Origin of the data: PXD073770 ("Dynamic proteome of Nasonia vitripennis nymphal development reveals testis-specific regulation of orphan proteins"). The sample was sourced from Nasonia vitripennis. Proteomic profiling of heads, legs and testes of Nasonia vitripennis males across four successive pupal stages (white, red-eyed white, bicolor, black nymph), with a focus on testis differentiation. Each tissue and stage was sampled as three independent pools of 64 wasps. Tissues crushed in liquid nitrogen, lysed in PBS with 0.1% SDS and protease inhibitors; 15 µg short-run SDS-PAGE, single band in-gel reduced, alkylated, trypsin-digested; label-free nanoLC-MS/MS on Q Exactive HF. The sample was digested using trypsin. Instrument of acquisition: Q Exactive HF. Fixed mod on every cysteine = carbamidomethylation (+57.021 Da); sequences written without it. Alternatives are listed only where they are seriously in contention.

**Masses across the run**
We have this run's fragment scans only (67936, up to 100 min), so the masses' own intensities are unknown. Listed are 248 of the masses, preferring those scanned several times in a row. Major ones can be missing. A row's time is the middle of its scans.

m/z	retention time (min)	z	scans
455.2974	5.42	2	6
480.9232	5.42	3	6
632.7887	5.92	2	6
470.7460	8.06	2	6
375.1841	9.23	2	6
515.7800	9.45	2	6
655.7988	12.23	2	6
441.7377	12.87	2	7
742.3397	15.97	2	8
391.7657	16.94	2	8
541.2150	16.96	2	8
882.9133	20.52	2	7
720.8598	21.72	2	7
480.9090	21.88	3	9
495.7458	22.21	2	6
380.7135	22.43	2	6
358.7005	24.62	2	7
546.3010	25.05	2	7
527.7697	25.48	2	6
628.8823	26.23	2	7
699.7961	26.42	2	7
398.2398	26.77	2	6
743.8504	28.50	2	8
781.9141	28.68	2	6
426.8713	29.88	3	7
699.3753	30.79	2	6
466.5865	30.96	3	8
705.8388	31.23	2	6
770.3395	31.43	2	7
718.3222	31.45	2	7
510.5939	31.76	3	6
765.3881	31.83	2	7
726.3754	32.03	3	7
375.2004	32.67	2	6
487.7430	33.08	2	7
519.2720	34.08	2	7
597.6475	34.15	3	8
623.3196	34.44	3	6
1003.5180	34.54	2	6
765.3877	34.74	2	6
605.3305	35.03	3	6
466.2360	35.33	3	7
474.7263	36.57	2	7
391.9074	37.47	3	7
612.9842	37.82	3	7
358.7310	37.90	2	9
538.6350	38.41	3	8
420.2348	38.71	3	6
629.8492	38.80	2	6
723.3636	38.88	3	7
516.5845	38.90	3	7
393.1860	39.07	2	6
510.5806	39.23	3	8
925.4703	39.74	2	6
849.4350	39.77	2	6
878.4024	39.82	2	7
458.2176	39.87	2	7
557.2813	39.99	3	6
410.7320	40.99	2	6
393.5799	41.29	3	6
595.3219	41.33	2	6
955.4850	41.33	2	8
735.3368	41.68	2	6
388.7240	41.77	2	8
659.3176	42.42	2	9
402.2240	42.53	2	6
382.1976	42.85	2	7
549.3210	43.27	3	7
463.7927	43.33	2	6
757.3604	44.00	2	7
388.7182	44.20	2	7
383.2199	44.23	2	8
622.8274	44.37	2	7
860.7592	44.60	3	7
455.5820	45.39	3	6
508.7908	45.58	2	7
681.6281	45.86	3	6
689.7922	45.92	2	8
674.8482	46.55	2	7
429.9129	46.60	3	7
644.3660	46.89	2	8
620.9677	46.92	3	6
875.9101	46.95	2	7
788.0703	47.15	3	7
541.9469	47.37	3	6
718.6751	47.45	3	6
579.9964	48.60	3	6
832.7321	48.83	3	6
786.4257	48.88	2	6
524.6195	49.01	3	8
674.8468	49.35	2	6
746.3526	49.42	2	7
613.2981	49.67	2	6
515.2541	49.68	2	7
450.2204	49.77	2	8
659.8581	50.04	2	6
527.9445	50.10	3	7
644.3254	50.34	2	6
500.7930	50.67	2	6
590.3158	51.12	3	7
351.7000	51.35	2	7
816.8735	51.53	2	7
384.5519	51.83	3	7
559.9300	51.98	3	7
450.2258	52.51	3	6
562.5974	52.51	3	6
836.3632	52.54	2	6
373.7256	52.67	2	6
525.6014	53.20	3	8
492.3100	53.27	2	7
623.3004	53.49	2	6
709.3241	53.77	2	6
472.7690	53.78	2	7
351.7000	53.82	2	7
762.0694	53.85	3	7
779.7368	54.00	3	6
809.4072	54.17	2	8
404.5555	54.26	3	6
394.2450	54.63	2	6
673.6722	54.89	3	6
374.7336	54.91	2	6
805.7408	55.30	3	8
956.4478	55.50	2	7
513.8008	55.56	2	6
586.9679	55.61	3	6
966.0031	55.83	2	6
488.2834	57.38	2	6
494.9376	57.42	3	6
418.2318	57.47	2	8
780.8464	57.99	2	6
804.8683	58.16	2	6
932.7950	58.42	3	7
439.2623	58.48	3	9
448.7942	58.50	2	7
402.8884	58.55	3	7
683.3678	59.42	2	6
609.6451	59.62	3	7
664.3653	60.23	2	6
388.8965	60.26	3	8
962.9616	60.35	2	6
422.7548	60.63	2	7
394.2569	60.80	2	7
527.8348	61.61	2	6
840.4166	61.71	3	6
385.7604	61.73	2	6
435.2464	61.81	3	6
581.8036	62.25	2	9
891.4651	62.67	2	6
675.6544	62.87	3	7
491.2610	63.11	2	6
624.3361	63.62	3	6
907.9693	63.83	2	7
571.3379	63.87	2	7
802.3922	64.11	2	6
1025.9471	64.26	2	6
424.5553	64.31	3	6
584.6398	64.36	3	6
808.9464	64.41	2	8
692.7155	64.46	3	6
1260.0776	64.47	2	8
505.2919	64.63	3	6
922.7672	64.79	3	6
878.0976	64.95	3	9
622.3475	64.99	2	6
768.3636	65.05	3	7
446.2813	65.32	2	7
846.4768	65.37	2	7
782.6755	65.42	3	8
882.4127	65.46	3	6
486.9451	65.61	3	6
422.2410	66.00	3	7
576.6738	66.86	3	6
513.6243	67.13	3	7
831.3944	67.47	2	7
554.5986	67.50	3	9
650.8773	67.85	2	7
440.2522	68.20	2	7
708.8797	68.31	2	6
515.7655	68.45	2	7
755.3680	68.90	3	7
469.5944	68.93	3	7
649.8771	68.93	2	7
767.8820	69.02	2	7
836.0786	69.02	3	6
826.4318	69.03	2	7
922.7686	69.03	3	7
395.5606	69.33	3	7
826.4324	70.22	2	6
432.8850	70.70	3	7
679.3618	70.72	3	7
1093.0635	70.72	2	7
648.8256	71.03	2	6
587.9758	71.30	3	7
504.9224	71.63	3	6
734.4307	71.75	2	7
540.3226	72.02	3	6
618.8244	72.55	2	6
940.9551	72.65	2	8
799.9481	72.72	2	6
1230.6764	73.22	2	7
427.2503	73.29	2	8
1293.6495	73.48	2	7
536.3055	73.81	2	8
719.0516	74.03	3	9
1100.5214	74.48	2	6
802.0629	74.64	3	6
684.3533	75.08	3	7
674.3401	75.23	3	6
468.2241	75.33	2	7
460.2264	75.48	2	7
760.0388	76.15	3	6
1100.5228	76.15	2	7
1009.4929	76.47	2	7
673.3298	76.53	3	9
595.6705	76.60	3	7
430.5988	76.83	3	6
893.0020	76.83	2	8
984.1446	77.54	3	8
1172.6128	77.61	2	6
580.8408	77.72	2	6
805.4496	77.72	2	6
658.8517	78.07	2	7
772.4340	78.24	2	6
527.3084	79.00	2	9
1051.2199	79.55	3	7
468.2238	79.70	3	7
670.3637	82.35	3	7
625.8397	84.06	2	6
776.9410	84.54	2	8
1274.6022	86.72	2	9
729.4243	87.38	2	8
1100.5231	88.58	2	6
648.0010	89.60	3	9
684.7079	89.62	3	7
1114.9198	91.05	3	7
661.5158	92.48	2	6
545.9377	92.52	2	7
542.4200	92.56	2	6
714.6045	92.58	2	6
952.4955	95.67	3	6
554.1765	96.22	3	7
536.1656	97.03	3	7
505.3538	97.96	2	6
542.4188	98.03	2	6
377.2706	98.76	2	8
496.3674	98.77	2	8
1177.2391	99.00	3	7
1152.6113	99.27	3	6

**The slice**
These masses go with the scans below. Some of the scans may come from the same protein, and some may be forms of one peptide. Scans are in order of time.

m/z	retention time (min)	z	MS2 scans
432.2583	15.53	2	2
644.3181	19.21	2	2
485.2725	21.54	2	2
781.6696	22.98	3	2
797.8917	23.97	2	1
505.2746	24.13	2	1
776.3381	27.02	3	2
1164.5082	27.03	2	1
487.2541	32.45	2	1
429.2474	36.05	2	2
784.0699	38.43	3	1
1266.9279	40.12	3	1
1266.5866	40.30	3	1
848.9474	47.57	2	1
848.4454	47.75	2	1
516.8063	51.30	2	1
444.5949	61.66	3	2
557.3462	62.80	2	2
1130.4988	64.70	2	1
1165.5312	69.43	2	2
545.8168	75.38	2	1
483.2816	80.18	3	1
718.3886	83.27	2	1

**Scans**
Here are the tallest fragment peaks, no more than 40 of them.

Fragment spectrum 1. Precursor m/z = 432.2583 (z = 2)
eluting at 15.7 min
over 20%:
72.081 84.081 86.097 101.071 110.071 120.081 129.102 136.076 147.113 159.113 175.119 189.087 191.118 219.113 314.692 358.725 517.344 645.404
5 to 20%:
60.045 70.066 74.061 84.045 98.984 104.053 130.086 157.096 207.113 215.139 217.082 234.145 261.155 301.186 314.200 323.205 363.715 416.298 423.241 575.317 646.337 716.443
Likeliest peptide: FAQTLKR
Confidence: 99%
Peak labels:
m/z 175.119: y1 +R
m/z 416.298: y3 +LK
m/z 517.344: y4 +T
m/z 645.404: y5 +Q
m/z 323.205: y5^2
m/z 716.443: y6 +A
m/z 358.725: y6^2
m/z 219.113: b2 +FA
m/z 314.200: y5-H2O^2
m/z 314.692: y5-NH3^2
m/z 191.118: a2
m/z 215.139: internal TL
m/z 74.061: T immonium
m/z 84.045: Q-NH3 immonium
m/z 84.081: K-NH3 immonium
m/z 86.097: L/I immonium
m/z 101.071: Q immonium
m/z 120.081: F immonium

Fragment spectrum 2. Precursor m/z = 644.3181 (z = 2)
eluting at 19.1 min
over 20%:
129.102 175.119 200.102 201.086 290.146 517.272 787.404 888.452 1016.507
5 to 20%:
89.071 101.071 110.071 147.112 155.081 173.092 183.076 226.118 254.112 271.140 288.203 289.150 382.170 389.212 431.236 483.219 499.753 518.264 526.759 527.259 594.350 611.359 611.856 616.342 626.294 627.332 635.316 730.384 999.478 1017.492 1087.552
Likeliest peptide: EAAQTGNVQVDR
Confidence: 99%
Peak labels:
m/z 175.119: y1 +R
m/z 290.146: y2 +D
m/z 389.212: y3 +V
m/z 517.272: y4 +Q
m/z 616.342: y5 +V
m/z 730.384: y6 +N
m/z 787.404: y7 +G
m/z 888.452: y8 +T
m/z 1016.507: y9 +Q
m/z 1087.552: y10 +A
m/z 201.086: b2 +EA
m/z 999.478: y9-NH3
m/z 499.753: y9-H2O^2
m/z 183.076: b2-H2O
m/z 254.112: b3-H2O
m/z 382.170: b4-H2O
m/z 483.219: b5-H2O
m/z 173.092: a2
m/z 635.316: precursor-H2O^2
m/z 200.102: internal AQ
m/z 271.140: internal AAQ
m/z 101.071: Q immonium

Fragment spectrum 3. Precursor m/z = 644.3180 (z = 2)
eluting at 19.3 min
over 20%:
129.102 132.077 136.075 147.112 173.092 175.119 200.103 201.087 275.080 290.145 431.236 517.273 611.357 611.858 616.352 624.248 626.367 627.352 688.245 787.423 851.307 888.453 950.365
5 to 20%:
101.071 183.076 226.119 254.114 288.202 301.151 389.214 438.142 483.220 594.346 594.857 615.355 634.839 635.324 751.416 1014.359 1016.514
The same precursor as scan 2 and at about the same time. Shared peaks include scan 2's b2, y1, y2, y3, y4, y8 and y9.
Likeliest peptide: EAAQTGNVQVDR
Confidence: 99%
Peak labels:
m/z 175.119: y1 +R
m/z 290.145: y2 +D
m/z 389.214: y3 +V
m/z 517.273: y4 +Q
m/z 888.453: y8
m/z 1016.514: y9 +Q
m/z 201.087: b2 +EA
m/z 183.076: b2-H2O
m/z 254.114: b3-H2O
m/z 483.220: b5-H2O
m/z 173.092: a2
m/z 301.151: internal AQT
m/z 101.071: Q immonium

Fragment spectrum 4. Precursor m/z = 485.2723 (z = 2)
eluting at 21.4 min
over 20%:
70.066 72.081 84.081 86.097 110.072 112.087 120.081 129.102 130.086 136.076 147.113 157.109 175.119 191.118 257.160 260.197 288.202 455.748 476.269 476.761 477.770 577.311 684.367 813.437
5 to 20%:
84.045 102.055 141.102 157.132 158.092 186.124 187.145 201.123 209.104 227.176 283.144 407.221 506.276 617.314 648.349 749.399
Likeliest peptide: RPVWANAR
Confidence: 90%
Peak labels:
m/z 175.119: y1 +R
m/z 617.314: y5
m/z 813.437: y7 +PV
m/z 407.221: y7^2
m/z 157.109: y1-H2O
m/z 158.092: y1-NH3
m/z 476.269: precursor-H2O^2
m/z 476.761: precursor-NH3^2
m/z 70.066: P immonium
m/z 72.081: V immonium
m/z 112.087: R-NH3 immonium

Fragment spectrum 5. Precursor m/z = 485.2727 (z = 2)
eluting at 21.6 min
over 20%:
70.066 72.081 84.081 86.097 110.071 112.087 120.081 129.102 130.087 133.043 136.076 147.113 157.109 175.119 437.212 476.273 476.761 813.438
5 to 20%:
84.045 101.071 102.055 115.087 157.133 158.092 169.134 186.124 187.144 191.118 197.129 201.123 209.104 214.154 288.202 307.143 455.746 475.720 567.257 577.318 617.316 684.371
The same precursor as scan 4 and at about the same time. The peaks in common include scan 4's y1, y5 and y7.
Likeliest peptide: RPVWANAR
Confidence: 90%
Peak labels:
m/z 175.119: y1 +R
m/z 617.316: y5
m/z 813.438: y7 +PV
m/z 157.109: y1-H2O
m/z 158.092: y1-NH3
m/z 476.273: precursor-H2O^2
m/z 476.761: precursor-NH3^2
m/z 70.066: P immonium
m/z 72.081: V immonium
m/z 112.087: R-NH3 immonium

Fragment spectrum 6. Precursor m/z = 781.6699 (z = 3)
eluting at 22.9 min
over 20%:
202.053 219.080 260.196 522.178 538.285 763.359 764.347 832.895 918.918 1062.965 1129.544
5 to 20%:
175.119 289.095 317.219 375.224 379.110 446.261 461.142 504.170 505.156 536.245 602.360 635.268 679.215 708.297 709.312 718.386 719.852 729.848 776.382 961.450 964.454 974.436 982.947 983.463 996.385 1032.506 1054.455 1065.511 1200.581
Likeliest peptide: AM[Oxidation]CQGDPETHAPSGNAQEEGIK
Confidence: 99%
Peak labels:
m/z 260.196: y2 +IK
m/z 317.219: y3 +G
m/z 446.261: y4 +E
m/z 1129.544: y11
m/z 1200.581: y12 +A
m/z 719.852: y14^2 +TH
m/z 832.895: y16^2 +PE
m/z 918.918: y18^2 +GD
m/z 982.947: y19^2 +Q
m/z 1062.965: y20^2 +C
m/z 219.080: b2 +AM[Oxidation]
m/z 379.110: b3 +C
m/z 679.215: b6 +QGD
m/z 974.436: y19-NH3^2
m/z 1054.455: y20-NH3^2
m/z 289.095: internal CQ
m/z 461.142: internal CQGD
m/z 536.245: internal PETHA

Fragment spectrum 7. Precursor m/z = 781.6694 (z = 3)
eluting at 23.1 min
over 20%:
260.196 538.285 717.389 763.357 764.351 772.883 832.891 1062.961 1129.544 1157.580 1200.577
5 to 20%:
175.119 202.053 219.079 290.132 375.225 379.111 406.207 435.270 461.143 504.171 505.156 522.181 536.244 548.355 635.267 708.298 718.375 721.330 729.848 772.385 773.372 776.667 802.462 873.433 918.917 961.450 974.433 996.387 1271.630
Same precursor as scan 6 and at about the same time. Shared peaks include scan 6's b2, b3, y2, y11, y12, y16^2, y18^2 and y20^2.
Likeliest peptide: AM[Oxidation]CQGDPETHAPSGNAQEEGIK
Confidence: 90%
Peak labels:
m/z 260.196: y2 +IK
m/z 1129.544: y11
m/z 1200.577: y12 +A
m/z 832.891: y16^2
m/z 918.917: y18^2 +GD
m/z 1062.961: y20^2 +CQ
m/z 219.079: b2 +AM[Oxidation]
m/z 379.111: b3 +C
m/z 974.433: y19-NH3^2
m/z 461.143: internal CQGD
m/z 536.244: internal PETHA

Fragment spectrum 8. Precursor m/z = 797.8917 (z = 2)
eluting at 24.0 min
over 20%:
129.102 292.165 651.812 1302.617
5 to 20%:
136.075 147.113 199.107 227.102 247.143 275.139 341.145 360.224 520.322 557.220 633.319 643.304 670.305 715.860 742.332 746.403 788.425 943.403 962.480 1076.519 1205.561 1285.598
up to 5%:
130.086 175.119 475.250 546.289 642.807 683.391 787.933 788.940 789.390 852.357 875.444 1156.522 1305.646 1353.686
Likeliest peptide: none found
Some peaks fit a peptide that may have been co-isolated: YKPENSEISADNVK/2 at m/z 797.39, with y1 147.113, b2 292.165, y3 360.224, y4 475.250, y5 546.289, y6 633.319, y7 746.403, y8 875.444, y9 962.480, y10 1076.519, y11 1205.561, y12 1302.617

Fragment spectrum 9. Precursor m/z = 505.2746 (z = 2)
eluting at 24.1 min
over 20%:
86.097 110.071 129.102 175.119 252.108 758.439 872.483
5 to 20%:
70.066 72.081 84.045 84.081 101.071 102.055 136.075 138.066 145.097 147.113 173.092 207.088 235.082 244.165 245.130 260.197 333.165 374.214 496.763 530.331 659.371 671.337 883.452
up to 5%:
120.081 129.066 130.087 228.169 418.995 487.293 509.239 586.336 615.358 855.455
Likeliest peptide: HNVELIER
Confidence: 99%
Peak labels:
m/z 175.119: y1 +R
m/z 530.331: y4 +LIE
m/z 659.371: y5 +E
m/z 758.439: y6 +V
m/z 872.483: y7 +N
m/z 252.108: b2 +HN
m/z 855.455: y7-NH3
m/z 235.082: b2-NH3
m/z 333.165: b3-H2O
m/z 496.763: precursor-NH3^2
m/z 72.081: V immonium
m/z 84.045: E-H2O immonium
m/z 86.097: L/I immonium
m/z 102.055: E immonium
m/z 110.071: H immonium

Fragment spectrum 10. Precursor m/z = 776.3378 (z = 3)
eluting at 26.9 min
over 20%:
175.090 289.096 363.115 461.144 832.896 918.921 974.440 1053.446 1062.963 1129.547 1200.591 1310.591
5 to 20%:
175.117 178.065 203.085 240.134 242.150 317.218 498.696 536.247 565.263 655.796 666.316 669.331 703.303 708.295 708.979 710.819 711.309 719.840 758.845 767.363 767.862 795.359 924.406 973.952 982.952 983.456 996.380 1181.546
Relative to scan 7, the neutral mass is about 15.99 Da lighter. Shared peaks include that scan's y11, y12, y16^2, y18^2 and y20^2. Shifted by that mass: that scan's b2 to 203.085, b3 to 363.115.
Likeliest peptide: AMCQGDPETHAPSGNAQEEGIK
Confidence: 90%
Peak labels:
m/z 317.218: y3 +GIK
m/z 1129.547: y11
m/z 1200.591: y12 +A
m/z 669.331: y13^2 +H
m/z 832.896: y16^2 +PET
m/z 918.921: y18^2 +GD
m/z 982.952: y19^2 +Q
m/z 1062.963: y20^2 +C
m/z 708.979: y20^3
m/z 203.085: b2 +AM
m/z 363.115: b3 +C
m/z 973.952: y19-H2O^2
m/z 974.440: y19-NH3^2
m/z 175.090: a2
m/z 289.096: internal CQ
m/z 461.144: internal CQGD
m/z 536.247: internal PETHA
m/z 983.456: y19^2 iso1
Apparently also in the isolation window: IQEKEEEFENTR/2 at m/z 776.37, with y1 175.117, b2 242.150, y5 666.316, y6 795.359, y7 924.406, y8 1053.446, y9 1181.546, y10 1310.591

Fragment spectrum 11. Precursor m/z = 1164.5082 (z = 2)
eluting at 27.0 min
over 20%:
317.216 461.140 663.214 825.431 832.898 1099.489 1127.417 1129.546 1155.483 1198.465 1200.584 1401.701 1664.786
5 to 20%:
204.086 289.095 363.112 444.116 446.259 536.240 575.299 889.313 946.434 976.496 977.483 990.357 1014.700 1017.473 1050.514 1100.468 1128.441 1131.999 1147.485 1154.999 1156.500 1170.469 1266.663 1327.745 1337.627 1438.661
Likeliest peptide: AMCQGDPETHAPSGNAQEEGIK at M+1
Confidence: 90%
Peak labels:
m/z 317.216: y3 +GIK
m/z 446.259: y4 +E
m/z 575.299: y5 +E
m/z 1129.546: y11
m/z 1200.584: y12 +A
m/z 1337.627: y13 +H
m/z 1438.661: y14 +T
m/z 1664.786: y16 +PE
m/z 832.898: y16^2
m/z 363.112: b3 +AMC
m/z 663.214: b6 +QGD
m/z 889.313: b8 +PE
m/z 990.357: b9 +T
m/z 1127.417: b10 +H
m/z 1198.465: b11 +A
m/z 1154.999: precursor-H2O^2
m/z 1155.483: precursor-NH3^2
m/z 289.095: internal CQ
m/z 461.140: internal CQGD
m/z 536.240: internal PETHA

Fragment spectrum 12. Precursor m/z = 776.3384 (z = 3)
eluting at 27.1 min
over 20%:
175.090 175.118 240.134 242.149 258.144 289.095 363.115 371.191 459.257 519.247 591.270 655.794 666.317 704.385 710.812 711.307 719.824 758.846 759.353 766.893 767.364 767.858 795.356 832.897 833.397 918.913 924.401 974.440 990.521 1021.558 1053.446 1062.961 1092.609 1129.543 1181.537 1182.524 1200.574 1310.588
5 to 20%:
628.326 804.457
The same precursor as scan 10 and at about the same time. Recurring here: scan 10's b3, y11, y12, y16^2, y18^2 and y20^2.
Likeliest peptide: AMCQGDPETHAPSGNAQEEGIK
Confidence: 90%
Peak labels:
m/z 1129.543: y11
m/z 1200.574: y12 +A
m/z 832.897: y16^2
m/z 918.913: y18^2 +GD
m/z 1062.961: y20^2 +CQ
m/z 363.115: b3 +AMC
m/z 974.440: y19-NH3^2
m/z 175.090: a2
m/z 833.397: y16^2 iso1
Apparently also in the isolation window: IQEKEEEFENTR/2 at m/z 776.37, with y1 175.118, b2 242.149, b3 371.191, y4 519.247, b5 628.326, y5 666.317, y6 795.356, y7 924.401, y8 1053.446, y9 1181.537, y10 1310.588

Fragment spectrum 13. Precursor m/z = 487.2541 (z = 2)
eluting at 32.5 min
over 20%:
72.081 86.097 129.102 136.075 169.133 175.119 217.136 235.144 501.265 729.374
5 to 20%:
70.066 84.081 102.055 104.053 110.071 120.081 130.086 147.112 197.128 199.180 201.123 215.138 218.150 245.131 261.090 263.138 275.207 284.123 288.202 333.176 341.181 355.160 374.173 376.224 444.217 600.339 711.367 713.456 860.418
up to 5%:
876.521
Likeliest peptide: IMEVPADAK
Confidence: 99%
Peak labels:
m/z 147.112: y1 +K
m/z 218.150: y2 +A
m/z 333.176: y3 +D
m/z 501.265: y5 +PA
m/z 600.339: y6 +V
m/z 729.374: y7 +E
m/z 860.418: y8 +M
m/z 245.131: b2 +IM
m/z 374.173: b3 +E
m/z 129.102: y1-H2O
m/z 130.086: y1-NH3
m/z 201.123: y2-NH3
m/z 711.367: y7-H2O
m/z 217.136: a2
m/z 169.133: internal VP-CO
m/z 197.128: internal VP
m/z 261.090: internal ME
m/z 284.123: internal PAD
m/z 355.160: internal PADA
m/z 70.066: P immonium
m/z 72.081: V immonium
m/z 84.081: K-NH3 immonium
m/z 86.097: L/I immonium
m/z 102.055: E immonium
m/z 104.053: M immonium

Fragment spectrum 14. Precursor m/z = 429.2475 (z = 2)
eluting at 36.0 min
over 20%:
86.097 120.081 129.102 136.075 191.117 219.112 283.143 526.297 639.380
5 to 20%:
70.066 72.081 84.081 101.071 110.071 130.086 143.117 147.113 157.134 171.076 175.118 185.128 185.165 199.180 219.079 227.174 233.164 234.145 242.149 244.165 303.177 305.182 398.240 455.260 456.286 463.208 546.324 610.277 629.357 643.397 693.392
Likeliest peptide: AFLAGPGPK
Confidence: 99%
Peak labels:
m/z 147.113: y1 +K
m/z 244.165: y2 +P
m/z 398.240: y4 +PG
m/z 455.260: y5 +G
m/z 526.297: y6 +A
m/z 639.380: y7 +L
m/z 219.112: b2 +AF
m/z 129.102: y1-H2O
m/z 130.086: y1-NH3
m/z 191.117: a2
m/z 157.134: internal LA-CO
m/z 185.128: internal LA
m/z 242.149: internal LAG
m/z 70.066: P immonium
m/z 84.081: K-NH3 immonium
m/z 86.097: L/I immonium
m/z 120.081: F immonium

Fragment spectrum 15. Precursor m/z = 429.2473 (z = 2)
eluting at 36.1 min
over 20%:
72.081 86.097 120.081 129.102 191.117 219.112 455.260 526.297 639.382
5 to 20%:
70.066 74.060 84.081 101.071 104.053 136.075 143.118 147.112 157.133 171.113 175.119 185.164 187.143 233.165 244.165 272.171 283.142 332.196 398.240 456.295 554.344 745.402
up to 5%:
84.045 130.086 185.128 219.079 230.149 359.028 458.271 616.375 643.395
The same precursor as scan 14 and at about the same time. Shared peaks include scan 14's b2, y1, y2, y4, y5, y6 and y7.
Likeliest peptide: AFLAGPGPK
Confidence: 99%
Peak labels:
m/z 147.112: y1 +K
m/z 244.165: y2 +P
m/z 398.240: y4 +PG
m/z 455.260: y5 +G
m/z 526.297: y6 +A
m/z 639.382: y7 +L
m/z 219.112: b2 +AF
m/z 332.196: b3 +L
m/z 129.102: y1-H2O
m/z 130.086: y1-NH3
m/z 191.117: a2
m/z 157.133: internal LA-CO
m/z 185.128: internal LA
m/z 70.066: P immonium
m/z 84.081: K-NH3 immonium
m/z 86.097: L/I immonium
m/z 120.081: F immonium

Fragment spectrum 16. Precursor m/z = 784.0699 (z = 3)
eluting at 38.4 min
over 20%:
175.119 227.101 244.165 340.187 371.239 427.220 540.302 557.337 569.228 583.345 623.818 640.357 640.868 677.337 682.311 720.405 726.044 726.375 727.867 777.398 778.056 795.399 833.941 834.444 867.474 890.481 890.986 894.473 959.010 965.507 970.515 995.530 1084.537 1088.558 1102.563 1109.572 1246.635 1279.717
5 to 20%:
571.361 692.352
Likeliest peptide: ATSGDHIIVAHHNQFYSVPVR at M+2
Confidence: 99%
Peak labels:
m/z 175.119: y1 +R
m/z 371.239: y3 +PV
m/z 557.337: y5 +SV
m/z 720.405: y6 +Y
m/z 867.474: y7 +F
m/z 995.530: y8 +Q
m/z 1109.572: y9 +N
m/z 1246.635: y10 +H
m/z 623.818: y10^2
m/z 692.352: y11^2 +H
m/z 727.867: y12^2 +A
m/z 777.398: y13^2 +V
m/z 833.941: y14^2 +I
m/z 890.481: y15^2 +I
m/z 959.010: y16^2 +H
m/z 1088.558: y19^2 +SGD
m/z 569.228: b6
m/z 682.311: b7 +I
m/z 795.399: b8 +I
m/z 894.473: b9 +V
m/z 965.507: b10 +A
m/z 1102.563: b11 +H
m/z 677.337: b13^2 +HN
m/z 1084.537: b11-H2O
m/z 834.444: y14^2 iso1
m/z 890.986: y15^2 iso1

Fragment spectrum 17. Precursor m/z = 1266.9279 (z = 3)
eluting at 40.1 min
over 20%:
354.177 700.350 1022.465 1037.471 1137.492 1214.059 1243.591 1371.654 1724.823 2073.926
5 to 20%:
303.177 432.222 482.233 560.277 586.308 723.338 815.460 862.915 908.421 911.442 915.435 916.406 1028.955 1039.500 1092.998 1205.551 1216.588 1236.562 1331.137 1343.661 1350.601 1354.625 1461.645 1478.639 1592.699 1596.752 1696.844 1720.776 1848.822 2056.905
Likeliest peptide: GRPFQNPNQGFQPQQPQQQNQNVDNGQYQEQR at M+1
Confidence: 99%
Peak labels:
m/z 303.177: y2 +QR
m/z 432.222: y3 +E
m/z 560.277: y4 +Q
m/z 723.338: y5 +Y
m/z 908.421: y7 +GQ
m/z 1022.465: y8 +N
m/z 1137.492: y9 +D
m/z 1236.562: y10 +V
m/z 1350.601: y11 +N
m/z 1478.639: y12 +Q
m/z 1592.699: y13 +N
m/z 1720.776: y14 +Q
m/z 1848.822: y15 +Q
m/z 2073.926: y17 +PQ
m/z 1037.471: y17^2
m/z 1214.059: y20^2 +PQQ
m/z 586.308: b5
m/z 700.350: b6 +N
m/z 911.442: b8 +PN
m/z 1039.500: b9 +Q
m/z 1243.591: b11 +GF
m/z 1371.654: b12 +Q
m/z 1596.752: b14 +PQ
m/z 1724.823: b15 +Q
m/z 862.915: b15^2
m/z 1331.137: b23^2
m/z 1461.645: y12-NH3
m/z 916.406: y15-NH3^2
m/z 2056.905: y17-NH3
m/z 1028.955: y17-NH3^2
m/z 1092.998: y18-NH3^2
m/z 1205.551: y20-NH3^2
m/z 1354.625: b12-NH3
m/z 1343.661: a12
m/z 354.177: internal QPQ
m/z 482.233: internal QPQQ

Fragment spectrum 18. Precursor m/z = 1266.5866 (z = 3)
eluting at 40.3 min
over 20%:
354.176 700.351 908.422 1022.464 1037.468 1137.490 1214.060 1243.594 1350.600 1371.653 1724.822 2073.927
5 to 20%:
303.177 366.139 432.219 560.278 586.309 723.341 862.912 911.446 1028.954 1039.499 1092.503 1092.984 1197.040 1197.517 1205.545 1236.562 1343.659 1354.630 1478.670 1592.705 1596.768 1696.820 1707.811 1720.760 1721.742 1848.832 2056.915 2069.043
Likeliest peptide: GRPFQNPNQGFQPQQPQQQNQNVDNGQYQEQR
Confidence: 99%
Peak labels:
m/z 303.177: y2 +QR
m/z 432.219: y3 +E
m/z 560.278: y4 +Q
m/z 723.341: y5 +Y
m/z 908.422: y7 +GQ
m/z 1022.464: y8 +N
m/z 1137.490: y9 +D
m/z 1236.562: y10 +V
m/z 1350.600: y11 +N
m/z 1478.670: y12 +Q
m/z 1592.705: y13 +N
m/z 1720.760: y14 +Q
m/z 1848.832: y15 +Q
m/z 2073.927: y17 +PQ
m/z 1037.468: y17^2
m/z 1214.060: y20^2 +PQQ
m/z 586.309: b5
m/z 700.351: b6 +N
m/z 911.446: b8 +PN
m/z 1039.499: b9 +Q
m/z 1243.594: b11 +GF
m/z 1371.653: b12 +Q
m/z 1596.768: b14 +PQ
m/z 1724.822: b15 +Q
m/z 862.912: b15^2
m/z 2056.915: y17-NH3
m/z 1028.954: y17-NH3^2
m/z 1092.984: y18-NH3^2
m/z 1205.545: y20-NH3^2
m/z 1354.630: b12-NH3
m/z 1707.811: b15-NH3
m/z 1343.659: a12
m/z 1696.820: a15
m/z 354.176: internal QPQ

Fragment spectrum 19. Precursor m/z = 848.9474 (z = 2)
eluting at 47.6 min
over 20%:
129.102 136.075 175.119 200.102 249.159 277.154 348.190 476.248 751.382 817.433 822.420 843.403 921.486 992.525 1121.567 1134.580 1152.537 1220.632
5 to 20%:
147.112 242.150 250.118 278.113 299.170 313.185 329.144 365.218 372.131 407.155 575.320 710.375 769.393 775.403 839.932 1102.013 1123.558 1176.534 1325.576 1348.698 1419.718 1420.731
Likeliest peptide: YLAQVEAVAPNHLDR at M+1
Confidence: 99%
Peak labels:
m/z 175.119: y1 +R
m/z 751.382: y6
m/z 822.420: y7 +A
m/z 921.486: y8 +V
m/z 992.525: y9 +A
m/z 1121.567: y10 +E
m/z 1220.632: y11 +V
m/z 1348.698: y12 +Q
m/z 1419.718: y13 +A
m/z 710.375: y13^2
m/z 277.154: b2 +YL
m/z 348.190: b3 +A
m/z 476.248: b4 +Q
m/z 575.320: b5 +V
m/z 775.403: b7 +EA
m/z 249.159: a2
m/z 839.932: precursor-NH3^2
m/z 200.102: internal AQ
m/z 242.150: internal AVA
m/z 299.170: internal AQV
m/z 313.185: internal LAQ
m/z 136.075: Y immonium
m/z 1420.731: y13 iso1

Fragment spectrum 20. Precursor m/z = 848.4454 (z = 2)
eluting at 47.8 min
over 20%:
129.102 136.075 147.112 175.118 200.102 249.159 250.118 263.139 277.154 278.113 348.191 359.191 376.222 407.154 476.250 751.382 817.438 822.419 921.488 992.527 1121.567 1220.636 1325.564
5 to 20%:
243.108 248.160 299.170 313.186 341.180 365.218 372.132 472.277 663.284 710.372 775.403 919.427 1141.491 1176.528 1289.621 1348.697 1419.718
Likeliest peptide: YLAQVEAVAPNHLDR
Confidence: 99%
Peak labels:
m/z 175.118: y1 +R
m/z 751.382: y6
m/z 822.419: y7 +A
m/z 921.488: y8 +V
m/z 992.527: y9 +A
m/z 1121.567: y10 +E
m/z 1220.636: y11 +V
m/z 1348.697: y12 +Q
m/z 1419.718: y13 +A
m/z 710.372: y13^2
m/z 277.154: b2 +YL
m/z 348.191: b3 +A
m/z 476.250: b4 +Q
m/z 775.403: b7 +VEA
m/z 249.159: a2
m/z 200.102: internal AQ
m/z 299.170: internal AQV
m/z 313.186: internal LAQ
m/z 136.075: Y immonium

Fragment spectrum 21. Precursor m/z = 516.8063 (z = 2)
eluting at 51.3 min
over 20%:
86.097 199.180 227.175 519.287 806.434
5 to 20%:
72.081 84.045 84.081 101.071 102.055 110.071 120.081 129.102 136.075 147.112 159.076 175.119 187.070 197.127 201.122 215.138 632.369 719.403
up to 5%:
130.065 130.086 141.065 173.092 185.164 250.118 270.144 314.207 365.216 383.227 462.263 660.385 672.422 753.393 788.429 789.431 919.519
Likeliest peptide: LLSSIGSLSR
Confidence: 99%
Peak labels:
m/z 175.119: y1 +R
m/z 462.263: y4 +SLS
m/z 519.287: y5 +G
m/z 632.369: y6 +I
m/z 719.403: y7 +S
m/z 806.434: y8 +S
m/z 919.519: y9 +L
m/z 227.175: b2 +LL
m/z 314.207: b3 +S
m/z 788.429: y8-H2O
m/z 383.227: b4-H2O
m/z 199.180: a2
m/z 201.122: internal LS
m/z 86.097: L/I immonium

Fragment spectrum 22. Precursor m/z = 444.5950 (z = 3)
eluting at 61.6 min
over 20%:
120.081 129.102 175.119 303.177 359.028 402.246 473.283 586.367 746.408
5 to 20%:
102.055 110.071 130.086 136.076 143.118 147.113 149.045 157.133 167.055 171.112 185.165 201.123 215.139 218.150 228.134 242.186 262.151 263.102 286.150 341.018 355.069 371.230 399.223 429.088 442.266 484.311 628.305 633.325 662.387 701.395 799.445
Likeliest peptide: IKELFDLAVQR
Confidence: 99%
Peak labels:
m/z 175.119: y1 +R
m/z 303.177: y2 +Q
m/z 402.246: y3 +V
m/z 473.283: y4 +A
m/z 586.367: y5 +L
m/z 701.395: y6 +D
m/z 242.186: b2 +IK
m/z 371.230: b3 +E
m/z 484.311: b4 +L
m/z 746.408: b6 +FD
m/z 286.150: y2-NH3
m/z 143.118: internal AV-CO
m/z 171.112: internal AV
m/z 228.134: internal VQ
m/z 263.102: internal FD
m/z 399.223: internal DLAV
m/z 102.055: E immonium
m/z 120.081: F immonium

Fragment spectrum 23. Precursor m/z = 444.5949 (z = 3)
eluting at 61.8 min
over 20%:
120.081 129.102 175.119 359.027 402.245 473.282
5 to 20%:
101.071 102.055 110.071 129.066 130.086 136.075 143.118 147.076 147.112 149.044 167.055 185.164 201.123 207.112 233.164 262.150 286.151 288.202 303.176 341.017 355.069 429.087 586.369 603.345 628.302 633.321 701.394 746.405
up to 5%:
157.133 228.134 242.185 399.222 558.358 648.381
The same precursor as scan 22 and at about the same time. The peaks in common include scan 22's b2, b6, y1, y2, y3, y4, y5 and y6.
Likeliest peptide: IKELFDLAVQR
Confidence: 99%
Peak labels:
m/z 175.119: y1 +R
m/z 303.176: y2 +Q
m/z 402.245: y3 +V
m/z 473.282: y4 +A
m/z 586.369: y5 +L
m/z 701.394: y6 +D
m/z 242.185: b2 +IK
m/z 746.405: b6
m/z 286.151: y2-NH3
m/z 399.222: internal DLAV
m/z 101.071: Q immonium
m/z 102.055: E immonium
m/z 120.081: F immonium

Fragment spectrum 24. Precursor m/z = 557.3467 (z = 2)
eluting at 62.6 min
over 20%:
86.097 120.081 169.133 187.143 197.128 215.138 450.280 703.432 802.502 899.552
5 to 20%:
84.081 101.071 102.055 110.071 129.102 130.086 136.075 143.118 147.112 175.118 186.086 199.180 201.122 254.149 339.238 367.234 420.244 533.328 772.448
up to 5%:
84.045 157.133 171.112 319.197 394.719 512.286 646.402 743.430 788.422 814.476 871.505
Likeliest peptide: TLPVGILTTAK
Confidence: 99%
Peak labels:
m/z 147.112: y1 +K
m/z 319.197: y3 +TA
m/z 420.244: y4 +T
m/z 533.328: y5 +L
m/z 703.432: y7 +GI
m/z 802.502: y8 +V
m/z 899.552: y9 +P
m/z 450.280: y9^2
m/z 215.138: b2 +TL
m/z 129.102: y1-H2O
m/z 130.086: y1-NH3
m/z 201.122: y2-NH3
m/z 197.128: b2-H2O
m/z 187.143: a2
m/z 143.118: internal GI-CO
m/z 171.112: internal GI
m/z 254.149: internal PVG
m/z 367.234: internal LPVG
m/z 84.081: K-NH3 immonium
m/z 86.097: L/I immonium

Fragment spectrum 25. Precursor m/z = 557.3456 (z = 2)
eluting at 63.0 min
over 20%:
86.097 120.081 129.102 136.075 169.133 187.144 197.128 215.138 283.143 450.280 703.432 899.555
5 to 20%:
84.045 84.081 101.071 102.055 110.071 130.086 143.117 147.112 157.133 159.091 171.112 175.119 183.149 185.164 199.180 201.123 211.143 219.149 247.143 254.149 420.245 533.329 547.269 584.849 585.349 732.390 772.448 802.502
The same precursor as scan 24 and at about the same time. Recurring here: that scan's b2, y1, y4, y5, y7, y8, y9 and y9^2.
Likeliest peptide: TLPVGILTTAK
Confidence: 99%
Peak labels:
m/z 147.112: y1 +K
m/z 420.245: y4 +TTA
m/z 533.329: y5 +L
m/z 703.432: y7 +GI
m/z 802.502: y8 +V
m/z 899.555: y9 +P
m/z 450.280: y9^2
m/z 215.138: b2 +TL
m/z 129.102: y1-H2O
m/z 130.086: y1-NH3
m/z 201.123: y2-NH3
m/z 197.128: b2-H2O
m/z 187.144: a2
m/z 143.117: internal GI-CO
m/z 171.112: internal GI
m/z 183.149: internal LP-CO
m/z 211.143: internal LP
m/z 254.149: internal PVG
m/z 84.081: K-NH3 immonium
m/z 86.097: L/I immonium

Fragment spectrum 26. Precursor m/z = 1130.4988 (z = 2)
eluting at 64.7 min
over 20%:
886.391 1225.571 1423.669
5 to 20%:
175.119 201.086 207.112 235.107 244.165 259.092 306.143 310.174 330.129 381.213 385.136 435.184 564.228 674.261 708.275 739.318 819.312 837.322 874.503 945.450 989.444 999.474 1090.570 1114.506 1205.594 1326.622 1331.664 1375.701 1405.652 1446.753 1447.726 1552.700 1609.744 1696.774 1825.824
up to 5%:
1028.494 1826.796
Likeliest peptide: YAAEESGEPTPEIFNDEAYK
Confidence: 99%
Peak labels:
m/z 310.174: y2 +YK
m/z 381.213: y3 +A
m/z 739.318: y6 +NDE
m/z 886.391: y7 +F
m/z 999.474: y8 +I
m/z 1225.571: y10 +PE
m/z 1326.622: y11 +T
m/z 1423.669: y12 +P
m/z 1552.700: y13 +E
m/z 1609.744: y14 +G
m/z 1696.774: y15 +S
m/z 1825.824: y16 +E
m/z 235.107: b2 +YA
m/z 306.143: b3 +A
m/z 435.184: b4 +E
m/z 564.228: b5 +E
m/z 708.275: b7 +SG
m/z 837.322: b8 +E
m/z 1405.652: y12-H2O
m/z 819.312: b8-H2O
m/z 207.112: a2
m/z 201.086: internal AE
m/z 259.092: internal EE
m/z 330.129: internal AEE

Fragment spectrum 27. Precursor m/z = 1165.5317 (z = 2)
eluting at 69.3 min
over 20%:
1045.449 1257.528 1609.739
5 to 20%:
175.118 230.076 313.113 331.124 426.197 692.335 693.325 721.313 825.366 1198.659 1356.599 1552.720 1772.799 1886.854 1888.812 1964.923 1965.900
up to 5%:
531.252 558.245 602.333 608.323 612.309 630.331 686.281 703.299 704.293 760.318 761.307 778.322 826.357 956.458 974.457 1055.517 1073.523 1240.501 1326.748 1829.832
Likeliest peptide: NDTIGGYGPVVPDGYGCGYNVR
Confidence: 99%
Peak labels:
m/z 175.118: y1 +R
m/z 825.366: y7
m/z 1045.449: y9 +GY
m/z 1257.528: y11 +PD
m/z 1356.599: y12 +V
m/z 1552.720: y14 +PV
m/z 1609.739: y15 +G
m/z 1772.799: y16 +Y
m/z 1829.832: y17 +G
m/z 1886.854: y18 +G
m/z 230.076: b2 +ND
m/z 331.124: b3 +T
m/z 558.245: b6 +IGG
m/z 721.313: b7 +Y
m/z 974.457: b10 +GPV
m/z 1073.523: b11 +V
m/z 1240.501: y11-NH3
m/z 313.113: b3-H2O
m/z 426.197: b4-H2O
m/z 703.299: b7-H2O
m/z 704.293: b7-NH3
m/z 760.318: b8-H2O
m/z 761.307: b8-NH3
m/z 1055.517: b11-H2O

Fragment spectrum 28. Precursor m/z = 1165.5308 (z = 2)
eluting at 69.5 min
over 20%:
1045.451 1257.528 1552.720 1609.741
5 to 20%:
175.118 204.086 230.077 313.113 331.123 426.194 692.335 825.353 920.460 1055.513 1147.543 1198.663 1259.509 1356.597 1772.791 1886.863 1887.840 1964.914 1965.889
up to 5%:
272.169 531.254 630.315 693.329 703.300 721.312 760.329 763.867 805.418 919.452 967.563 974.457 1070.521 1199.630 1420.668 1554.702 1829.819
The same precursor as scan 27 and at about the same time. The peaks in common include scan 27's y9, y11, y12, y14, y15, y16, y17 and y18.
Likeliest peptide: NDTIGGYGPVVPDGYGCGYNVR
Confidence: 99%
Peak labels:
m/z 175.118: y1 +R
m/z 1045.451: y9
m/z 1257.528: y11 +PD
m/z 1356.597: y12 +V
m/z 1552.720: y14 +PV
m/z 1609.741: y15 +G
m/z 1772.791: y16 +Y
m/z 1829.819: y17 +G
m/z 1886.863: y18 +G
m/z 230.077: b2 +ND
m/z 331.123: b3 +T
m/z 721.312: b7
m/z 974.457: b10 +GPV
m/z 313.113: b3-H2O
m/z 426.194: b4-H2O
m/z 703.300: b7-H2O
m/z 760.329: b8-H2O
m/z 1055.513: b11-H2O

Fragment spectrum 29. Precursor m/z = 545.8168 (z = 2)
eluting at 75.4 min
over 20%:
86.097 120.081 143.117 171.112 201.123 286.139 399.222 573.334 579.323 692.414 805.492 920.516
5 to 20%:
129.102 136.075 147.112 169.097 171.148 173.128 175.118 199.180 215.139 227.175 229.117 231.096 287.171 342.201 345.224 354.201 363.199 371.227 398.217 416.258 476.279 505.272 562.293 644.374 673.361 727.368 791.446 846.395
Likeliest peptide: GLDLIYAGIR
Confidence: 99%
Peak labels:
m/z 175.118: y1 +R
m/z 345.224: y3 +GI
m/z 416.258: y4 +A
m/z 579.323: y5 +Y
m/z 805.492: y7 +LI
m/z 920.516: y8 +D
m/z 171.112: b2 +GL
m/z 286.139: b3 +D
m/z 399.222: b4 +L
m/z 562.293: y5-NH3
m/z 143.117: a2
m/z 371.227: a4
m/z 199.180: internal LI-CO
m/z 201.123: internal LD-CO
m/z 227.175: internal LI
m/z 229.117: internal LD
m/z 342.201: internal LDL
m/z 86.097: L/I immonium
m/z 136.075: Y immonium

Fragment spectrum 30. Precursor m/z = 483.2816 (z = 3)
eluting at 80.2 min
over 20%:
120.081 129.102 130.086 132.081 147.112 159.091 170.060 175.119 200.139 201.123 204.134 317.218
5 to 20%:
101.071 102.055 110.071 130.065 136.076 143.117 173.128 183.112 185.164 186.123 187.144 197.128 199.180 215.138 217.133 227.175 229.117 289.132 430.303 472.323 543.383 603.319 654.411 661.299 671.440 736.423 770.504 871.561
Likeliest peptide: WFDKTVQLILGK
Confidence: 99%
Peak labels:
m/z 147.112: y1 +K
m/z 204.134: y2 +G
m/z 317.218: y3 +L
m/z 430.303: y4 +I
m/z 543.383: y5 +L
m/z 671.440: y6 +Q
m/z 770.504: y7 +V
m/z 871.561: y8 +T
m/z 129.102: y1-H2O
m/z 130.086: y1-NH3
m/z 186.123: y2-H2O
m/z 654.411: y6-NH3
m/z 661.299: b5-NH3
m/z 173.128: internal TV-CO
m/z 183.112: internal TV-H2O
m/z 199.180: internal LI-CO
m/z 201.123: internal TV
m/z 227.175: internal LI
m/z 101.071: Q immonium
m/z 120.081: F immonium
m/z 159.091: W immonium

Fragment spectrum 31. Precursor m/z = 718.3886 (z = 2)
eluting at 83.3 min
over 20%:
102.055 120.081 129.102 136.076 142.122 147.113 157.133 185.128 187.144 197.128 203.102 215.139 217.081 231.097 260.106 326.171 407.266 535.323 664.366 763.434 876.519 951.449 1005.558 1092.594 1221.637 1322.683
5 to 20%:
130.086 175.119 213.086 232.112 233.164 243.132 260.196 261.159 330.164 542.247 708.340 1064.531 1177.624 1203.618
Likeliest peptide: ITESELVEQFLK
Confidence: 99%
Peak labels:
m/z 147.113: y1 +K
m/z 260.196: y2 +L
m/z 407.266: y3 +F
m/z 535.323: y4 +Q
m/z 664.366: y5 +E
m/z 763.434: y6 +V
m/z 876.519: y7 +L
m/z 1005.558: y8 +E
m/z 1092.594: y9 +S
m/z 1221.637: y10 +E
m/z 1322.683: y11 +T
m/z 215.139: b2 +IT
m/z 129.102: y1-H2O
m/z 130.086: y1-NH3
m/z 1203.618: y10-H2O
m/z 197.128: b2-H2O
m/z 326.171: b3-H2O
m/z 542.247: b5-H2O
m/z 187.144: a2
m/z 203.102: internal TE-CO
m/z 213.086: internal TE-H2O
m/z 217.081: internal ES
m/z 231.097: internal TE
m/z 233.164: internal FL-CO
m/z 243.132: internal EL
m/z 261.159: internal FL
m/z 330.164: internal SEL
m/z 102.055: E immonium
m/z 120.081: F immonium

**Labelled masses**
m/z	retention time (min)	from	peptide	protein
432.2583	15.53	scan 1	FAQTLKR	Choline O-acetyltransferase (A0A7M7H8Z8)
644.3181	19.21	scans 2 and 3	EAAQTGNVQVDR	Uncharacterized protein (A0A7M6ULZ9)
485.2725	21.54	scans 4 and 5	RPVWANAR	Choline O-acetyltransferase (A0A7M7H8Z8)
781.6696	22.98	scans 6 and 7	AM[Oxidation]CQGDPETHAPSGNAQEEGIK	Choline O-acetyltransferase (A0A7M7H8Z8)
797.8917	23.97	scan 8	not assigned	-
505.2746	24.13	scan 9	HNVELIER	Choline O-acetyltransferase (A0A7M7H8Z8)
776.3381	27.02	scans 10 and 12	AMCQGDPETHAPSGNAQEEGIK	Choline O-acetyltransferase (A0A7M7H8Z8)
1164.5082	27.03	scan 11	AMCQGDPETHAPSGNAQEEGIK at M+1	Choline O-acetyltransferase (A0A7M7H8Z8)
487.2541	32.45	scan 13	IMEVPADAK	Choline O-acetyltransferase (A0A7M7H8Z8)
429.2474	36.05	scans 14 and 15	AFLAGPGPK	Choline O-acetyltransferase (A0A7M7H8Z8)
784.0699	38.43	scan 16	ATSGDHIIVAHHNQFYSVPVR at M+2	Choline O-acetyltransferase (A0A7M7H8Z8)
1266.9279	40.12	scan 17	GRPFQNPNQGFQPQQPQQQNQNVDNGQYQEQR at M+1	Uncharacterized protein (A0A7M6ULZ9)
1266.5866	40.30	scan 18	GRPFQNPNQGFQPQQPQQQNQNVDNGQYQEQR	Uncharacterized protein (A0A7M6ULZ9)
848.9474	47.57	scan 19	YLAQVEAVAPNHLDR at M+1	Choline O-acetyltransferase (A0A7M7H8Z8)
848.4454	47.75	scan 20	YLAQVEAVAPNHLDR	Choline O-acetyltransferase (A0A7M7H8Z8)
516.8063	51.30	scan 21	LLSSIGSLSR	Choline O-acetyltransferase (A0A7M7H8Z8)
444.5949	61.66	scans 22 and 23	IKELFDLAVQR	Choline O-acetyltransferase (A0A7M7H8Z8)
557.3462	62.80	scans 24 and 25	TLPVGILTTAK	Choline O-acetyltransferase (A0A7M7H8Z8)
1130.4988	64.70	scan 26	YAAEESGEPTPEIFNDEAYK	Choline O-acetyltransferase (A0A7M7H8Z8)
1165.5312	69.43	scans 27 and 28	NDTIGGYGPVVPDGYGCGYNVR	Choline O-acetyltransferase (A0A7M7H8Z8)
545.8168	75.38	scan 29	GLDLIYAGIR	Uncharacterized protein (A0A7M6ULZ9)
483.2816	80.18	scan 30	WFDKTVQLILGK	Choline O-acetyltransferase (A0A7M7H8Z8)
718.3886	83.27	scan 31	ITESELVEQFLK	Choline O-acetyltransferase (A0A7M7H8Z8)

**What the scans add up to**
- Scans 1, 4, 5, 6, 7, 9, 10, 11, 12, 13, 14, 15, 16, 19, 20, 21, 22, 23, 24, 25, 26, 27, 28, 30 and 31: 15 peptides of Choline O-acetyltransferase (A0A7M7H8Z8). These scans cover residues 28-37, 65-79, 86-94, 214-234, 241-280, 291-298, 351-362, 512-533, 545-555, 578-597, 613-634 and 656-662 of its 677 residues.
- Scans 2, 3, 17, 18 and 29: 3 peptides of Uncharacterized protein (100113621, A0A7M6ULZ9). These scans cover residues 23-54, 168-177 and 186-197 of its 206 residues.